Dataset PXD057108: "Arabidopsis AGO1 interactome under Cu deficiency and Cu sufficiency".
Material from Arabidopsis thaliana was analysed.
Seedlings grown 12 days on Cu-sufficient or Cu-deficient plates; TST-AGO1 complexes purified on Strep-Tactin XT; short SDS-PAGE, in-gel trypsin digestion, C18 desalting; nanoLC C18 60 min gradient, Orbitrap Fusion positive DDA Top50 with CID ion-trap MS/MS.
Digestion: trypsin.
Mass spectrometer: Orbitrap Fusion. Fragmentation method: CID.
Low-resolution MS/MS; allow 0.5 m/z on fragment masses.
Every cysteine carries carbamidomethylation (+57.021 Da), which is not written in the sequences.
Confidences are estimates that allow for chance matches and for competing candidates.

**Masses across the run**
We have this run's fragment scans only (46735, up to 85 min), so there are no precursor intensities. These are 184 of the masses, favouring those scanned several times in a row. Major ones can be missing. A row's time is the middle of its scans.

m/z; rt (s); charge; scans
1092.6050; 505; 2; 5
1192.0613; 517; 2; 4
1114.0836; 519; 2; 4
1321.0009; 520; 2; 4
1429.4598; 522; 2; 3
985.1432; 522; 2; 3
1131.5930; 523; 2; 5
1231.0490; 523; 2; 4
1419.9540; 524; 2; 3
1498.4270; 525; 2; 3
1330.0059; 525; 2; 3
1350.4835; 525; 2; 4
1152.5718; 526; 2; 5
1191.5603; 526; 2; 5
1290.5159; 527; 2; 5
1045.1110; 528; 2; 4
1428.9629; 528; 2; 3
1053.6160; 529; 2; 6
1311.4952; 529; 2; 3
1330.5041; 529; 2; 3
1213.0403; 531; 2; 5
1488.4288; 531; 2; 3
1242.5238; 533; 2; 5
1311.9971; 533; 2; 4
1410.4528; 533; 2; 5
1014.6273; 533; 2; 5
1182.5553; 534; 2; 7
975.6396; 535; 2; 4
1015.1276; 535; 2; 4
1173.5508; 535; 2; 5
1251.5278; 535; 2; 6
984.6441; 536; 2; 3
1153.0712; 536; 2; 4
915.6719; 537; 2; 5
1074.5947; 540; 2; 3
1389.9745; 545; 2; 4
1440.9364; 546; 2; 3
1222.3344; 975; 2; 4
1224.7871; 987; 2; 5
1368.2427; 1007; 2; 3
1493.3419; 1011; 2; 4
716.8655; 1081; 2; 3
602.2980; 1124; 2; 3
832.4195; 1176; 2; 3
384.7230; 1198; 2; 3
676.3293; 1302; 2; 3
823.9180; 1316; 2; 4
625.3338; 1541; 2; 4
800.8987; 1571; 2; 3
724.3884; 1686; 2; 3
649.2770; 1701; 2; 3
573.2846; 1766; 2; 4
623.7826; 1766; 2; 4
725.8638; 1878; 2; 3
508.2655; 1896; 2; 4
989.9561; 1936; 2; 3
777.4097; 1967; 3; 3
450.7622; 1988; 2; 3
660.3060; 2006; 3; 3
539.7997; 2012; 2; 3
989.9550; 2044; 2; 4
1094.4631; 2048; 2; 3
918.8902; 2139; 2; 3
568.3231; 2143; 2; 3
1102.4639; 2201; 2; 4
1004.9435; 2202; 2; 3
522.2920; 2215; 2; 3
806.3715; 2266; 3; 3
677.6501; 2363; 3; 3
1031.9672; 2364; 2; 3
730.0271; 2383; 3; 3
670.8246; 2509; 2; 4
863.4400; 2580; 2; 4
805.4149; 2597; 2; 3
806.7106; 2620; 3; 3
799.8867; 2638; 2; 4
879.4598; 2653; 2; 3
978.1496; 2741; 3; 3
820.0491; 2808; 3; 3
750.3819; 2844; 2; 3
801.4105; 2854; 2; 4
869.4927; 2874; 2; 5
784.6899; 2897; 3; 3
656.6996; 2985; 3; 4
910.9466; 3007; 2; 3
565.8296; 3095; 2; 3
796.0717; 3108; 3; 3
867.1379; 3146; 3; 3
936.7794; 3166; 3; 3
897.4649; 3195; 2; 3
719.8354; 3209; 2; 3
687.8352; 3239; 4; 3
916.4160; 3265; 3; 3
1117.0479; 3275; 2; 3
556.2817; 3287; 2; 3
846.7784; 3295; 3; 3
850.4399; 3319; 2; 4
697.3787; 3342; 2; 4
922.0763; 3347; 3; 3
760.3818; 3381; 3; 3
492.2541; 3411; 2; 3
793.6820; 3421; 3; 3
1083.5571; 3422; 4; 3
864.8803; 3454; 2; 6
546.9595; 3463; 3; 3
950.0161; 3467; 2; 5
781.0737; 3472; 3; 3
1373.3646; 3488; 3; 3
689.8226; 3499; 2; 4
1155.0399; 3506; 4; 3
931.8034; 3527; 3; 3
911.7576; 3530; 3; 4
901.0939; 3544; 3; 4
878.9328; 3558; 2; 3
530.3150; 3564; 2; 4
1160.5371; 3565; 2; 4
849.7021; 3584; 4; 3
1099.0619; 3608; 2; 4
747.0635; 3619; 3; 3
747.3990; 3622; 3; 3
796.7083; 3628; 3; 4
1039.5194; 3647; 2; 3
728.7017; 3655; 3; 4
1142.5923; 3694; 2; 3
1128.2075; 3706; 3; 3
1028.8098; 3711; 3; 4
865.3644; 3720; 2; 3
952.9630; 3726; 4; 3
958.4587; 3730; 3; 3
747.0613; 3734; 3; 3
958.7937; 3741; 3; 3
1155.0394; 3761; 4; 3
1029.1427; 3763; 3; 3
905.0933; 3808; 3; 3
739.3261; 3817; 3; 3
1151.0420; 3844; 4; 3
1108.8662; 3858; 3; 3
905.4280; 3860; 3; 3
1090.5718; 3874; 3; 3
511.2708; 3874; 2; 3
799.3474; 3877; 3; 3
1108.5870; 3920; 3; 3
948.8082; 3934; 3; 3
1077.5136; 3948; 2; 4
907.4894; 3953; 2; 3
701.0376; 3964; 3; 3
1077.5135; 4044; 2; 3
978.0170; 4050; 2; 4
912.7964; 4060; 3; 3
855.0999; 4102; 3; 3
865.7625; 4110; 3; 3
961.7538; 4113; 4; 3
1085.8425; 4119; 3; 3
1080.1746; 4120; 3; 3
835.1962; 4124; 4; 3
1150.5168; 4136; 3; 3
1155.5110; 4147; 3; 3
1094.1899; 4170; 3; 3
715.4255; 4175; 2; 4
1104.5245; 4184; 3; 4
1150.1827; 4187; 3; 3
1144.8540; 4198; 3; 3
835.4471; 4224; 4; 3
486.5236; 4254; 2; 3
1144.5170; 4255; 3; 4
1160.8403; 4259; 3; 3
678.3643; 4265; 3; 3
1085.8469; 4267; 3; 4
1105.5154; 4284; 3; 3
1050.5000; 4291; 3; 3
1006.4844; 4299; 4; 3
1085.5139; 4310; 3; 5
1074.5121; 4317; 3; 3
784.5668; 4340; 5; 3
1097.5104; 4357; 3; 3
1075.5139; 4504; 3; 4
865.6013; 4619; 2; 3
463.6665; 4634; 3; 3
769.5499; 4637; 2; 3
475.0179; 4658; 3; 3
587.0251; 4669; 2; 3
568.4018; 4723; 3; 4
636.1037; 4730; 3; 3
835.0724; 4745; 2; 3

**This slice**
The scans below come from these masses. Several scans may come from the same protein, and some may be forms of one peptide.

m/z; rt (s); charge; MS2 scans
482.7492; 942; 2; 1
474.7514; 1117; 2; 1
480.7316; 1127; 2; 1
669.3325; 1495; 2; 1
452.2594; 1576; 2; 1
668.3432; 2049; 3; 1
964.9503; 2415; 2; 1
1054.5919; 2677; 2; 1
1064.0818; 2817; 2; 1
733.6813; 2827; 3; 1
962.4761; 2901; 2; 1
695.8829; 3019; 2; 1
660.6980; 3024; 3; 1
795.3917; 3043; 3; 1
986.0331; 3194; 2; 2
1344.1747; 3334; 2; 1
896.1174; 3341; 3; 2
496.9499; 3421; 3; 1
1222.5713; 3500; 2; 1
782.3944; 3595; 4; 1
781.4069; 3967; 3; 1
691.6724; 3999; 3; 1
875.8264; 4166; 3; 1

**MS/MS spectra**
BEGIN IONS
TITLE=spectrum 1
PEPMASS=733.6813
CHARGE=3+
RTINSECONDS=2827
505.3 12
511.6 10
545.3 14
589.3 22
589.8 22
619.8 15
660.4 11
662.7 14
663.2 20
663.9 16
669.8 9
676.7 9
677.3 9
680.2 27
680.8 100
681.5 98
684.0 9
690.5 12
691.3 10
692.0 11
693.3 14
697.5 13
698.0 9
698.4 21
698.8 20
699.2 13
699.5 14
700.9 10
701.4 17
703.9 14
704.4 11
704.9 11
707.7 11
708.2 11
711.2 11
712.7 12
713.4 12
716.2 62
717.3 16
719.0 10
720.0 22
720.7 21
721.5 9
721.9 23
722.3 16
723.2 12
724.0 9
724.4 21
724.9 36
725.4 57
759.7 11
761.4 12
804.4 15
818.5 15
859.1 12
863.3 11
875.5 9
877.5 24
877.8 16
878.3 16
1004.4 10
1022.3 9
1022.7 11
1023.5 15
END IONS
Proposed peptides:
  VRSPYLSDCVFGGTDAANNR, probability 90%
Peak assignments: y5 545.3, b10^2+ 589.3, y6 660.4, y13^2+ 698.8, b6 716.2, b6 iso1 717.3, b13^2+ 720.0, y7 761.4, y8 818.5, y9 875.5, y10 1022.3

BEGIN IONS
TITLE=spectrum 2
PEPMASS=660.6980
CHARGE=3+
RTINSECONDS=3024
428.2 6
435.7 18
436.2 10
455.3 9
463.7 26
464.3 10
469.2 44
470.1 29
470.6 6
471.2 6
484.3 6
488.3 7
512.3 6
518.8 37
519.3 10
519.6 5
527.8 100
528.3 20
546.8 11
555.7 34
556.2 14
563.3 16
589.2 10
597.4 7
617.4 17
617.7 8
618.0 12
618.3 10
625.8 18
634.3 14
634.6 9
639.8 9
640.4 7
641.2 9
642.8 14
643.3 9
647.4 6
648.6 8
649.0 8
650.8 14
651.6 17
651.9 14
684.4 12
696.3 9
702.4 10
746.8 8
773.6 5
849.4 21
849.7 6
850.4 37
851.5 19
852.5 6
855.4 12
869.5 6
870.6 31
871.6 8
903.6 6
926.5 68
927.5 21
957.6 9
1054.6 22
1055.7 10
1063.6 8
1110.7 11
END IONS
Proposed peptides:
  NQKLLEEAPSPALTAELR, probability 99%
Peak assignments: b7^2+ 428.2, b4 484.3, y4 488.3, b9^2+ 512.3, y10^2+ 527.8, b10^2+ 555.7, y11^2+ 563.3, y5 589.2, b5 597.4, b12^2+ 639.8, b13^2+ 696.3, y6 702.4, b14^2+ 746.8, b7 855.4, y16^2+ 869.5, y8 870.6, y8 iso1 871.6, b17^2+ 903.6, b8 926.5, b8 iso1 927.5, y9 957.6, y10 1054.6, y10 iso1 1055.7, b10 1110.7

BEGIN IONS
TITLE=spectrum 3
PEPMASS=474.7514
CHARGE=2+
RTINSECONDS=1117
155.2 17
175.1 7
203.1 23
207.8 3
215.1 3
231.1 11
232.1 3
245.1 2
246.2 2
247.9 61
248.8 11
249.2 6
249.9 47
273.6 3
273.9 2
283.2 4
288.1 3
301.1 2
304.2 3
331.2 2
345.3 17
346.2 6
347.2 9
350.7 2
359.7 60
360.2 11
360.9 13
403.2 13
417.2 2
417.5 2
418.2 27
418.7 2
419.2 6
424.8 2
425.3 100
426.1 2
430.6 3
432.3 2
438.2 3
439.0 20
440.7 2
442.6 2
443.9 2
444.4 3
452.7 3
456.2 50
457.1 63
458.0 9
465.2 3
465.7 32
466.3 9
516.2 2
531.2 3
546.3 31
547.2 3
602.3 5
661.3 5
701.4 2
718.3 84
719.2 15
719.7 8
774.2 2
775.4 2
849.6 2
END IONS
Proposed peptides:
  VMGDKATAR, probability 99%
Peak assignments: y1 175.1, a2 203.1, b2 231.1, b3 288.1, y6^2+ 331.2, y3 347.2, y7^2+ 359.7, b4 403.2, y4 418.2, y8^2+ 425.3, p-H2O^2+ 465.7, b5 531.2, y5 546.3, y5 iso1 547.2, b6 602.3, y6 661.3, y7-NH3 701.4, y7 718.3, y7 iso1 719.2

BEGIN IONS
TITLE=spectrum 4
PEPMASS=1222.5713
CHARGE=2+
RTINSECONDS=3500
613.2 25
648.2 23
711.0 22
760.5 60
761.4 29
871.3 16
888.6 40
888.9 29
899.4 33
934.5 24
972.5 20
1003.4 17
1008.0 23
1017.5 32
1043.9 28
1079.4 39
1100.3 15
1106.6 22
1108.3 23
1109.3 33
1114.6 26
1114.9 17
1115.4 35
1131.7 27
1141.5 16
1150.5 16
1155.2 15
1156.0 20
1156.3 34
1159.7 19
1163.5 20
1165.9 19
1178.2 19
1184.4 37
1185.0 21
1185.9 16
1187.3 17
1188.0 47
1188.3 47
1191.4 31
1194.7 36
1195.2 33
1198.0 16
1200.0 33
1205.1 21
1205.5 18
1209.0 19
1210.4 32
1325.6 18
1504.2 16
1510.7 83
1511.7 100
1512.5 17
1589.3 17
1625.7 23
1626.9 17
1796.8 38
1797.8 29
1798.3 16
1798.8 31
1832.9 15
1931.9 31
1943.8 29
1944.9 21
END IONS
Proposed peptides:
  SEAAAAFGNDGCYLEKFVQNPR, probability 99%
Peak assignments: y5 613.2, b7 648.2, y6 760.5, y6 iso1 761.4, y7 888.6, y15^2+ 899.4, b10 934.5, y16^2+ 972.5, y17^2+ 1008.0, y8 1017.5, y19^2+ 1079.4, y20^2+ 1114.6, y12 1510.7, y13 1625.7, y15 1796.8, y15 iso1 1797.8, y16 1943.8, y16 iso1 1944.9

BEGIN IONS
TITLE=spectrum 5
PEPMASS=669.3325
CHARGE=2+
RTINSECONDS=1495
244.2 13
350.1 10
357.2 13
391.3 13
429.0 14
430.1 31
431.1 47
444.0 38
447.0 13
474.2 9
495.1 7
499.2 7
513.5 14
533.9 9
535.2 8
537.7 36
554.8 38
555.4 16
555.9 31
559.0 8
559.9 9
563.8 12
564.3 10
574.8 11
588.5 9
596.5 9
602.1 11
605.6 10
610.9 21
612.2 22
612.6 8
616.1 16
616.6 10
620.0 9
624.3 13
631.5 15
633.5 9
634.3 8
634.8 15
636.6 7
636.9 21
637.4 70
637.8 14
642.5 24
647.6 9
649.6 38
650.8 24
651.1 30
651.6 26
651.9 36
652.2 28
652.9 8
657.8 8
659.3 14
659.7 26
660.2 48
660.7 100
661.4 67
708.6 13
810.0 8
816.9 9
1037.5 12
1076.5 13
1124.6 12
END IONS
Proposed peptides:
  VNSSSGTSSSSIPK, probability 99%
Peak assignments: y2 244.2, y3 357.2, y4 444.0, y13^2+ 620.0, p-H2O^2+ 660.7, y11 1037.5, b12-H2O 1076.5, y12 1124.6

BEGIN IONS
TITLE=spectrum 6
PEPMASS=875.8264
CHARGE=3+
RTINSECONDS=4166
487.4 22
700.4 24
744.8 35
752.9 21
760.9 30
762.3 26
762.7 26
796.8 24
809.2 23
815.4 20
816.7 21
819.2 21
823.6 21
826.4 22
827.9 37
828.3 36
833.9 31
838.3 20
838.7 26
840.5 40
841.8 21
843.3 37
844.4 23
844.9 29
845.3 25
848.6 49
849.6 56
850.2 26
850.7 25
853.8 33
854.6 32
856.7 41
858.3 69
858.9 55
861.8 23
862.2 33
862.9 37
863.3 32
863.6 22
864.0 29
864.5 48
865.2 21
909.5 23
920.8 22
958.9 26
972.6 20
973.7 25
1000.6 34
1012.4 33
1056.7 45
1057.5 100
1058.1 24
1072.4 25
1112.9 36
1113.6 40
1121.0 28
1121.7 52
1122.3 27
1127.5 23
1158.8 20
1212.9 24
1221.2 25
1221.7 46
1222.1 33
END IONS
Proposed peptides:
  IASIQNQLASLSIKDAPIIGSFNPK, probability 90%
Peak assignments: y13^2+ 700.4, y7 762.3, b16^2+ 827.9, y24^3+ 838.3, y9 972.6, y20^2+ 1057.5, y21^2+ 1121.0, y11 1158.8, y23^2+ 1221.7

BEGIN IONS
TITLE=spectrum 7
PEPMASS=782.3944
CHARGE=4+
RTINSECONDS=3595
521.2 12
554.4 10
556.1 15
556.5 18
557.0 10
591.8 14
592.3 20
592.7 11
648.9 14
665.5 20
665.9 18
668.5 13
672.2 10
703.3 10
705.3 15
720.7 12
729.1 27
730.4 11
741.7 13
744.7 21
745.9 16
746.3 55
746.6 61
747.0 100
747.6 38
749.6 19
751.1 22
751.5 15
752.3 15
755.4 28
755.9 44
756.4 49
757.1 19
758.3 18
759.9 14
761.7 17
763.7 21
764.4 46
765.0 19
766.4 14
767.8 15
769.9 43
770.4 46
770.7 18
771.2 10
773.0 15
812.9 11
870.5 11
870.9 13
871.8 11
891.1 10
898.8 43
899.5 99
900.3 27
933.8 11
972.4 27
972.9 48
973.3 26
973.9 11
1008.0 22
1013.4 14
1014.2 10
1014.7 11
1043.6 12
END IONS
Proposed peptides:
  LLQQAKSEAAAAFGNDGCYLEKFVQNPR with an M+1 precursor, probability 60%
  LLQQAKSEAAAAFGNDGCYLEKFVQN[Deamidated]PR, probability 5%
Peak assignments, assuming the first: b5 554.4, b11^2+ 556.5, b13^2+ or b6-NH3 665.5, b15^2+ 751.1, y12^2+ 755.9, y15^2+ 898.8, y16^2+ 972.9, y17^2+ 1008.0, y18^2+ 1043.6

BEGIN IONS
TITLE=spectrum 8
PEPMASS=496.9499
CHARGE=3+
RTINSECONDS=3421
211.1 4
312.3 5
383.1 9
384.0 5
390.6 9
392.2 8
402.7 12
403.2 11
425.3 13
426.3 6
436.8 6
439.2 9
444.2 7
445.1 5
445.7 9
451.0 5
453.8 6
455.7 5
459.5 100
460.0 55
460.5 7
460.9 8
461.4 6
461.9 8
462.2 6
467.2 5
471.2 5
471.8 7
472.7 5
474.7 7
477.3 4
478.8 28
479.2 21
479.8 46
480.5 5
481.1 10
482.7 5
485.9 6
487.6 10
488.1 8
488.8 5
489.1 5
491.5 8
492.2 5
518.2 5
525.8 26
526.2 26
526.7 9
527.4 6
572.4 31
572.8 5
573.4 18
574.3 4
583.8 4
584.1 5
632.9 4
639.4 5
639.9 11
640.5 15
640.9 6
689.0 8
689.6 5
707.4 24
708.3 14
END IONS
Proposed peptides:
  LPLDPGNPLFLHR, probability 99%
Peak assignments: b2 211.1, y2 312.3, y6^2+ 392.2, b8^2+ 402.7, y3 425.3, b4 439.2, b9^2+ or y12^3+ 459.5, y9^2+ 526.2, y4 572.4, y11^2+ 639.9, b7 707.4, b7 iso1 708.3

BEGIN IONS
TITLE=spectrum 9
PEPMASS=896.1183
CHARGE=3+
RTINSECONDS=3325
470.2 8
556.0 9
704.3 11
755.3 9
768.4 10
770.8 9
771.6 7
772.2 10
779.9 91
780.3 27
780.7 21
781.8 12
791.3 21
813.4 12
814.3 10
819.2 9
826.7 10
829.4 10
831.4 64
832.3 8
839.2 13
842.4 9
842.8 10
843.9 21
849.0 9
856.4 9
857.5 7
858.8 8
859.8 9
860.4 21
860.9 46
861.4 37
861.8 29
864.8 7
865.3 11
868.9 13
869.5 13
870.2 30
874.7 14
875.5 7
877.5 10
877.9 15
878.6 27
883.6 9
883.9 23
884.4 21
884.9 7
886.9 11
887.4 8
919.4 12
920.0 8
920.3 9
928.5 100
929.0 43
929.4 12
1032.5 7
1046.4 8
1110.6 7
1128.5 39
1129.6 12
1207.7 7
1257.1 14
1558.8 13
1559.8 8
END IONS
Proposed peptides:
  ETMKNAGVPTVPGSDGLLQSTEEAVR, probability 90%
Peak assignments: y6 704.3, y15^2+ 779.9, y7 791.3, b8-H2O 813.4, y16^2+ 829.4, b8 831.4, b8 iso1 832.3, b18^2+ 884.4, y8 919.4, y18^2+ 928.5, y9 1032.5, b11-H2O 1110.6, b11 1128.5, b11 iso1 1129.6, b25^2+ 1257.1, y15 1558.8, y15 iso1 1559.8

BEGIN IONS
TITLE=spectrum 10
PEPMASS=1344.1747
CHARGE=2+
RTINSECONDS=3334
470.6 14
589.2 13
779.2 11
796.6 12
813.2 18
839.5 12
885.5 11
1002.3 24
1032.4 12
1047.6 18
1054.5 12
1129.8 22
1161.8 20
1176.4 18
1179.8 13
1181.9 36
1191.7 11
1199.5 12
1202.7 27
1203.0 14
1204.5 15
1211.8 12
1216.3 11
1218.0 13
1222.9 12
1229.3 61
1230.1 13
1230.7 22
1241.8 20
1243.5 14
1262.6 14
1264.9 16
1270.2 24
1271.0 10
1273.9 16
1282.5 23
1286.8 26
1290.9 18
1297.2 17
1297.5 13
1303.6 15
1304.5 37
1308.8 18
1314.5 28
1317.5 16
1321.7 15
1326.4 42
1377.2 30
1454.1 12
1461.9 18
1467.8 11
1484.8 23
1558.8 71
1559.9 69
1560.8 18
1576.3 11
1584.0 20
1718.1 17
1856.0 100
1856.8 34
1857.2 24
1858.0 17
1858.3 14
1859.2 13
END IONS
Proposed peptides:
  ETMKNAGVPTVPGSDGLLQSTEEAVR with an M+1 precursor, probability 90%
Peak assignments: y11 1202.7, b15-NH3 1467.8, b15 1484.8, y15 1558.8, y15 iso1 1559.9, y18 1856.0

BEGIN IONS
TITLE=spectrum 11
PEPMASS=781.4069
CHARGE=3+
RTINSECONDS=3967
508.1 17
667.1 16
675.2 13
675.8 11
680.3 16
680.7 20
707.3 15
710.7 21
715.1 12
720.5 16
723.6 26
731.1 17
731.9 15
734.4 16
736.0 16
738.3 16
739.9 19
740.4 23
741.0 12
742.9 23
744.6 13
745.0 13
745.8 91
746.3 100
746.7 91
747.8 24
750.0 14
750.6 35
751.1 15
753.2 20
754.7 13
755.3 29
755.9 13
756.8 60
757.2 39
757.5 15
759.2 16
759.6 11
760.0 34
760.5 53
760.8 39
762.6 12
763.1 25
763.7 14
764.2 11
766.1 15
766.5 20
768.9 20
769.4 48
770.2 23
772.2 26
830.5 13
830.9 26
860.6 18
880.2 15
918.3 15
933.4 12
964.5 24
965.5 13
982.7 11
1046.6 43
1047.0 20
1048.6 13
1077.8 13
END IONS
Proposed peptides:
  HIEFQVLADKFGNVVHFGER, probability 90%
Peak assignments: y4 or y9^2+ 508.1, b13^2+ 750.6, b16^2+ 918.3, y18^2+ 1046.6

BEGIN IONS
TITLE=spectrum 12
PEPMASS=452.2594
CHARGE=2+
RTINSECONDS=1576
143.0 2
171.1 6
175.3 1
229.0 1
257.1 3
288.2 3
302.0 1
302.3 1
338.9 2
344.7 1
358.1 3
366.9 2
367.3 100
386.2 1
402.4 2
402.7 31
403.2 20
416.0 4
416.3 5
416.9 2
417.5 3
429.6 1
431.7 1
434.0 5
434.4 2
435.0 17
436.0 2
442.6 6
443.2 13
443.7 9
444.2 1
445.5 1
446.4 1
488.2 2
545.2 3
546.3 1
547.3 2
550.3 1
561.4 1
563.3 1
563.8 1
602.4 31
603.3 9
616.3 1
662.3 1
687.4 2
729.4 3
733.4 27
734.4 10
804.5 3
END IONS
Proposed peptides:
  VAMGEKLR, probability 99%
Peak assignments: a2 143.0, b2 171.1, y2 288.2, y6^2+ 367.3, y7^2+ 402.7, y3 416.3, p-H2O^2+ 443.2, y4 545.2, y4 iso1 546.3, y5 602.4, y5 iso1 603.3, b7 729.4, y6 733.4, y6 iso1 734.4, y7 804.5

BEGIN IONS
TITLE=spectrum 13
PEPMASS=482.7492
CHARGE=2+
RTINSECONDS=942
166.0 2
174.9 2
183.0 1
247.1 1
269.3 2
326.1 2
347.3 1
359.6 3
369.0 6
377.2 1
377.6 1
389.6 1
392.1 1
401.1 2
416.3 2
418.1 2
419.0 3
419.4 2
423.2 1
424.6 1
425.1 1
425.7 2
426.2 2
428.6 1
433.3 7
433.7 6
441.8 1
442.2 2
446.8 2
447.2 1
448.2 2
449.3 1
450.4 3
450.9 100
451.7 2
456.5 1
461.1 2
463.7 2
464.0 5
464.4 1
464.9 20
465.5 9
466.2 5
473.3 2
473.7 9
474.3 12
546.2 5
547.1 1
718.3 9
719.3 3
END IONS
Compared with scan 3, this peptide measures about 16.00 Da heavier. The peaks in common include that scan's y4, y5, y7 and y7^2+. Moved by the same mass, divided by the ion's charge: that scan's b4 to 419.0, y8^2+ to 433.3.
Proposed peptides:
  VM[Oxidation]GDKATAR, probability 99%
Peak assignments: y7^2+ 359.6, y4 418.1, b4 419.0, y8^2+ 433.3, p-H2O^2+ 473.7, y5 546.2, y7 718.3

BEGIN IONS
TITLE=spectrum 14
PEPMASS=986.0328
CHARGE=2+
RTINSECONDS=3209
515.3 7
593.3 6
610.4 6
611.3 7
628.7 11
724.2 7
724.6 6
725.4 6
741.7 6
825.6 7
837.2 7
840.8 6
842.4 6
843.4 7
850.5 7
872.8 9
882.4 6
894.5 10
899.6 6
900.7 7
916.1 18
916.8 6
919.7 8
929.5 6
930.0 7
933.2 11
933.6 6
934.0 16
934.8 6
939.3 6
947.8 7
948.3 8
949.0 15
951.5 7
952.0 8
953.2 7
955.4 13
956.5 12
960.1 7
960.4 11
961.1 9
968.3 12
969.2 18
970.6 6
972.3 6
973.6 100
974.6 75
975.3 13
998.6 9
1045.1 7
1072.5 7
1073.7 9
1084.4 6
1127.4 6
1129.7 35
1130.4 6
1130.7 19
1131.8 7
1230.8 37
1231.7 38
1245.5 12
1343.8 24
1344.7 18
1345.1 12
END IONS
Proposed peptides:
  ALNDTIITGVPTTINYHK, probability 90%
Peak assignments: b5 515.3, b6-H2O 610.4, b6-NH3 611.3, b7-NH3 724.6, b8-NH3 825.6, y15^2+ 837.2, b9 899.6, a10 970.6, y8 973.6, y8 iso1 974.6, b10 998.6, y10 1129.7, y11 1230.8, y12 1343.8, y12 iso1 1344.7

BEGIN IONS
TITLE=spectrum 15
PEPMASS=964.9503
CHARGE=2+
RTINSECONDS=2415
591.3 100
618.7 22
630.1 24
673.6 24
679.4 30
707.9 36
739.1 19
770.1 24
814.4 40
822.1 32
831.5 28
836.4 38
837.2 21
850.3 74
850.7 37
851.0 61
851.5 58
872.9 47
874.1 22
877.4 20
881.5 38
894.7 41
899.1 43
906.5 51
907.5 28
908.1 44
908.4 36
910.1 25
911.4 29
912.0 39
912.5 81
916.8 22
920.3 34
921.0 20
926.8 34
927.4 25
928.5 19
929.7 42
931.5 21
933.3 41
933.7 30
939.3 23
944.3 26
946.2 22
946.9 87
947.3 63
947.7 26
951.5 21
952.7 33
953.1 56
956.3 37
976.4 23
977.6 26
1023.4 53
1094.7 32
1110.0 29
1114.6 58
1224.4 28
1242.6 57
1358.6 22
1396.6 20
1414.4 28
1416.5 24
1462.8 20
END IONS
Proposed peptides:
  IAGCLGDQHAAMLGQACR, probability 99%
Peak assignments: y5 591.3, y12^2+ 679.4, y13^2+ 707.9, y16^2+ 872.9, y8 906.5, y8 iso1 907.5, y17^2+ 908.4, p-H2O^2+ 956.3, y9 977.6, b10 1023.4, y10 1114.6, y11 1242.6, y13-H2O 1396.6

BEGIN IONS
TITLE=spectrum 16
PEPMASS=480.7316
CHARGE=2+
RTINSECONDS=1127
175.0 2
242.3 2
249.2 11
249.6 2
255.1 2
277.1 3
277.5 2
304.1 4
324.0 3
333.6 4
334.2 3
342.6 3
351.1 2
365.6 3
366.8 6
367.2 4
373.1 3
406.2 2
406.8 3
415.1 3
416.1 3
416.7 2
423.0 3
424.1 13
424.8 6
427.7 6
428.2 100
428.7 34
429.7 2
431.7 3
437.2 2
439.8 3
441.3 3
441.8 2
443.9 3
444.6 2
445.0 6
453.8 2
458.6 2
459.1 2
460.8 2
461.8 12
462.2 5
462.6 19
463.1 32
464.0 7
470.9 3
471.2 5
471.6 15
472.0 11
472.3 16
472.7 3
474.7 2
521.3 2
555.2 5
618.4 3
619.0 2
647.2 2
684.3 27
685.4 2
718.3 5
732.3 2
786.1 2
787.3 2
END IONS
Proposed peptides:
  LYENHER, probability 98%
Peak assignments: a2 249.2, b2 277.1, y2 304.1, b3 406.2, y6^2+ or y3-NH3 424.1, y3 441.3, p-H2O^2+ 471.6, y4 555.2, y5 684.3, y5 iso1 685.4

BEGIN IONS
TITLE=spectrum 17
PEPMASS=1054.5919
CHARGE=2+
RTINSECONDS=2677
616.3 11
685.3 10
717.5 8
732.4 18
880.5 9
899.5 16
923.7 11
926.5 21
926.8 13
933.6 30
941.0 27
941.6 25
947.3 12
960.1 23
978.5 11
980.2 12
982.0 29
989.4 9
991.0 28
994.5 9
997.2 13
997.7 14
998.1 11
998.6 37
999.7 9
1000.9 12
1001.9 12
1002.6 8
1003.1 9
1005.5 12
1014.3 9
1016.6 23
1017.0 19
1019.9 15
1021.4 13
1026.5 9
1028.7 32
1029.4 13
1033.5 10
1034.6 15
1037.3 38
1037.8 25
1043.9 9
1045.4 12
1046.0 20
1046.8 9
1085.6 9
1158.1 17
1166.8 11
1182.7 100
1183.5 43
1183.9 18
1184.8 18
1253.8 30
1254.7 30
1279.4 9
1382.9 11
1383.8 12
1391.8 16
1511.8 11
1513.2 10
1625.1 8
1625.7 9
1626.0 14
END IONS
Against scan 2, this peptide measures about 128.10 Da heavier. The peaks in common include that scan's b8. Shifted by that mass: that scan's y4 to 616.3 (y5 here), y5 to 717.5 (y6 here), y8 to 998.6 (y9 here), y9 to 1085.6 (y10 here), y10 to 1182.7 (y11 here).
Proposed peptides:
  NQKLLEEAPSPALTAELRK, probability 99%
Peak assignments: y5 616.3, y6 717.5, b8 926.5, y17^2+ 933.6, y18^2+ 997.7, y9 998.6, y9 iso1 999.7, b9-H2O 1005.5, y10 1085.6, y11 1182.7, y11 iso1 1183.5, y12 1253.8, y13 1382.9, b13 1391.8, y14 1511.8

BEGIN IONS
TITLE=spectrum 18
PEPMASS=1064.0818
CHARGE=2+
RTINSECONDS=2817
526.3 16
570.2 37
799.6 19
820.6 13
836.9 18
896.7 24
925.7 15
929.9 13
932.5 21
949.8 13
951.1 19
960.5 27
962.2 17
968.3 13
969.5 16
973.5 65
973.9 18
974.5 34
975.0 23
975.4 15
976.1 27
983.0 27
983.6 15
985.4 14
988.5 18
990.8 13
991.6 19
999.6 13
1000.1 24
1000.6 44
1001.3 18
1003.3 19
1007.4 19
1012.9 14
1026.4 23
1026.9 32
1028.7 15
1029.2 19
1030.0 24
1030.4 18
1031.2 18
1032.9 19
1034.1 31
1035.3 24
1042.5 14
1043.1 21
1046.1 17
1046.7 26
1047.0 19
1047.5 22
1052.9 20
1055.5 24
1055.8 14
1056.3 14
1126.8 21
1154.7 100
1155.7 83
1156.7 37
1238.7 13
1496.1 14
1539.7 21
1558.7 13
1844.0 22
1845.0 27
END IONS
Against scan 14, this peptide measures about 156.10 Da heavier. Shared peaks include scan 14's y8 and y15^2+. Moved by the same mass: scan 14's b10 to 1154.7 (b11 here).
Proposed peptides:
  RALNDTIITGVPTTINYHK, probability 90%
Peak assignments: b5 570.2, y15^2+ 836.9, y8 973.5, b11 1154.7, b11 iso1 1155.7, b17 1844.0, b17 iso1 1845.0

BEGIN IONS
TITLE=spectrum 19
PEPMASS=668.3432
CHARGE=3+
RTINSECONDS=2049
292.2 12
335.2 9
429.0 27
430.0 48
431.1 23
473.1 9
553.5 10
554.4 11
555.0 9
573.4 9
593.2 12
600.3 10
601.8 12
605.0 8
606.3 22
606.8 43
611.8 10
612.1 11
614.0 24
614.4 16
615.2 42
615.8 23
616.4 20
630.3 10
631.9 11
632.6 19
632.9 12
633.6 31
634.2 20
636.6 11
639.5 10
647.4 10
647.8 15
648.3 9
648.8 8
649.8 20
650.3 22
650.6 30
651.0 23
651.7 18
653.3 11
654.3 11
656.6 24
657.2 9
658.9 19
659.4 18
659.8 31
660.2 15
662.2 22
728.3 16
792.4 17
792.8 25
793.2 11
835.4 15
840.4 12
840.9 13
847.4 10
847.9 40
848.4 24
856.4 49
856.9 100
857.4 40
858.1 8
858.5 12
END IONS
Proposed peptides:
  YKQEDIVLRGHSIECR, probability 90%
Peak assignments: b2 292.2, y2 335.2, y7^2+ or b7-H2O^2+ 430.0, b9^2+ 573.4, y10^2+ 614.0, y13^2+ 792.4, y14^2+ 856.9

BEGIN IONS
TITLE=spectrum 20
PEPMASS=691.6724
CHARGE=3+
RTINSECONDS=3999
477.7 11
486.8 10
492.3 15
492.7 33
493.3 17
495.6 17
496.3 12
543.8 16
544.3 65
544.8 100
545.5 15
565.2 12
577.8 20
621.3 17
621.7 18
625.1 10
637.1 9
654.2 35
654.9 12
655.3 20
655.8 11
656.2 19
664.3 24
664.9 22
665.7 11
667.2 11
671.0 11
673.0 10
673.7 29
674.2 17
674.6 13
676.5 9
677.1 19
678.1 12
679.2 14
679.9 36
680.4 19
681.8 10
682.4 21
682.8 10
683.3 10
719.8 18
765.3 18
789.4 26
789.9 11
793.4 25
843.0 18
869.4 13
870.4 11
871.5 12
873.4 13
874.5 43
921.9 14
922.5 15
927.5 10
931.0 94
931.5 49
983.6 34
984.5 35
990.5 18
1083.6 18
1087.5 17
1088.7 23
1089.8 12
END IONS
Proposed peptides: no reliable match

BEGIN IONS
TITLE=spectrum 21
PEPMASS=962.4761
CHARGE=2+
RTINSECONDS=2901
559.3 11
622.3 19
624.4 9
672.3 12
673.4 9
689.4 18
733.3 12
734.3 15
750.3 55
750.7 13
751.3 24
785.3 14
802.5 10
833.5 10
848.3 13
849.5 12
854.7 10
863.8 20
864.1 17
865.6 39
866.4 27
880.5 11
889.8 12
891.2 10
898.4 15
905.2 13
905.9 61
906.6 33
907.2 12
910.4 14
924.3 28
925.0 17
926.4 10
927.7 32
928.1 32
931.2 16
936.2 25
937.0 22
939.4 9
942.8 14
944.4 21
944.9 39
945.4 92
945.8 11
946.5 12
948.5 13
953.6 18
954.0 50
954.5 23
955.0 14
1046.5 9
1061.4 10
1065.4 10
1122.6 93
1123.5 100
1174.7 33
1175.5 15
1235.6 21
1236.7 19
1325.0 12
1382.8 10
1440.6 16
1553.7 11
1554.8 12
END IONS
Proposed peptides:
  [Acetyl]-AKENGFIGSIDQGTTSTR, probability 99%
Peak assignments: y6 622.3, b6-NH3 672.3, b6 689.4, y7 750.3, b7 802.5, y8 865.6, y8 iso1 866.4, y17^2+ 905.9, p-H2O^2+ 953.6, y10 1065.4, y11 1122.6, b11 1174.7, b11 iso1 1175.5, y12 1235.6, y12 iso1 1236.7, y13 1382.8, y15 1553.7, y15 iso1 1554.8

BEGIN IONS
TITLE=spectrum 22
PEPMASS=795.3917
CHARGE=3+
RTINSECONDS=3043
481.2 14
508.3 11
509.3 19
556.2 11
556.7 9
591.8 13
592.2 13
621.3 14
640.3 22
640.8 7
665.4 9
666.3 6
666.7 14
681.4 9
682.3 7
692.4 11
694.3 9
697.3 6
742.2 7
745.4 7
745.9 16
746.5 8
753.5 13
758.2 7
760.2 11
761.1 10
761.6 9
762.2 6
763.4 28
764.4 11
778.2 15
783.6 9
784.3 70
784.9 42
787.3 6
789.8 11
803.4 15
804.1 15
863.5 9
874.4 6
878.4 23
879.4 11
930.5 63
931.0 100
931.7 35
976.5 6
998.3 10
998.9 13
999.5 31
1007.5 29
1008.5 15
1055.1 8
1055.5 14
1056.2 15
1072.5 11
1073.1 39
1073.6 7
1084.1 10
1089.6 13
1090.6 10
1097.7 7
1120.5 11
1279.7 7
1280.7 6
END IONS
Proposed peptides:
  LLQQAKSEAAAAFGNDGCYLEK, probability 90%
Peak assignments: b11^2+ 556.2, b12^2+ 592.2, b13^2+ or b6-NH3 665.4, y5-H2O or b14^2+ 694.3, y8 998.3, b20^2+ 1055.1, y9 1055.5

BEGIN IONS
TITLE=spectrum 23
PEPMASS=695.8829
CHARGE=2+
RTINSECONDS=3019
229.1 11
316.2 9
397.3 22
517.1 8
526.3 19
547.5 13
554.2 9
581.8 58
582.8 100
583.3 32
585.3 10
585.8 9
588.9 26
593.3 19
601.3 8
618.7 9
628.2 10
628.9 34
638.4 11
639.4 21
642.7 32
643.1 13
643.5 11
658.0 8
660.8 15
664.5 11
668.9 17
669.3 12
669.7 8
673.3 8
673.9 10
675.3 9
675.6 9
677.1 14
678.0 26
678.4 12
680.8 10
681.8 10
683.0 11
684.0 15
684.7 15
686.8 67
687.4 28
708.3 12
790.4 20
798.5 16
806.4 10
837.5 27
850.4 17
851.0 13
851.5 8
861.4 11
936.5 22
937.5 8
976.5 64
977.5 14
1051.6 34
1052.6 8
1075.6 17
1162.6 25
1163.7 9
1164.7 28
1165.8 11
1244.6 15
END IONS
Proposed peptides:
  LILDVEDFKNGK, probability 99%
Peak assignments: y9^2+ or a5 526.3, y10^2+ 582.8, y5 593.3, y11^2+ 639.4, p-H2O^2+ 686.8, y6 708.3, b7 798.5, y7 837.5, y8 936.5, y8 iso1 937.5, y9 1051.6, y9 iso1 1052.6, y10 1164.7, y10 iso1 1165.8, b11 1244.6

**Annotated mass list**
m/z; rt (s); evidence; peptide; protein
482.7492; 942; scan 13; VM[Oxidation]GDKATAR; CAC2
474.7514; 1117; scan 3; VMGDKATAR; CAC2
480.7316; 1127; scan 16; LYENHER; TASH3
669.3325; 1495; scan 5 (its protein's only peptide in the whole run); VNSSSGTSSSSIPK; BZIP30 (rests on one peptide)
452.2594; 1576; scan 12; VAMGEKLR; CAC2
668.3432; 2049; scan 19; YKQEDIVLRGHSIECR; CAC2
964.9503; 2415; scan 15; IAGCLGDQHAAMLGQACR; GLPK
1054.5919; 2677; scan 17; NQKLLEEAPSPALTAELRK; CAC2
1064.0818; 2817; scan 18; RALNDTIITGVPTTINYHK; CAC2
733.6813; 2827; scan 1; VRSPYLSDCVFGGTDAANNR; AD domain-containing protein (A0A178WHV7)
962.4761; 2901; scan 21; [Acetyl]-AKENGFIGSIDQGTTSTR; GLPK
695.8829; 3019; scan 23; LILDVEDFKNGK; CAC2
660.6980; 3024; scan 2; NQKLLEEAPSPALTAELR; CAC2
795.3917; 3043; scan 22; LLQQAKSEAAAAFGNDGCYLEK; CAC2
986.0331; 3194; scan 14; ALNDTIITGVPTTINYHK; CAC2
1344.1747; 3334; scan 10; ETMKNAGVPTVPGSDGLLQSTEEAVR with an M+1 precursor; CAC2
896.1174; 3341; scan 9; ETMKNAGVPTVPGSDGLLQSTEEAVR; CAC2
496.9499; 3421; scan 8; LPLDPGNPLFLHR; TASH3
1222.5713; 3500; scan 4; SEAAAAFGNDGCYLEKFVQNPR; CAC2
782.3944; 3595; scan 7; LLQQAKSEAAAAFGNDGCYLEKFVQNPR with an M+1 precursor (uncertain); CAC2, if the peptide is right
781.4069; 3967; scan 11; HIEFQVLADKFGNVVHFGER; CAC2
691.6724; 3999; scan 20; unknown; -
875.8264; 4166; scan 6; IASIQNQLASLSIKDAPIIGSFNPK; TSN1

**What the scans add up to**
- Scans 2, 3, 4, 9, 10, 11, 12, 13, 14, 17, 18, 19, 22 and 23: 12 peptides of Biotin carboxylase, chloroplastic (CAC2, O04983). These scans cover residues 184-218, 252-299, 307-325, 387-410 and 477-507 of its 537 residues. Scan 7 may belong here too.
- Scans 8 and 16: 2 peptides of SH3 domain-containing protein (TASH3, F4IL68). These scans cover residues 298-310 and 884-890 of its 1198 residues.
- Scans 15 and 21: 2 peptides of Glycerol kinase (GLPK, Q9M8L4). These scans cover residues 2-19 and 249-266 of its 522 residues.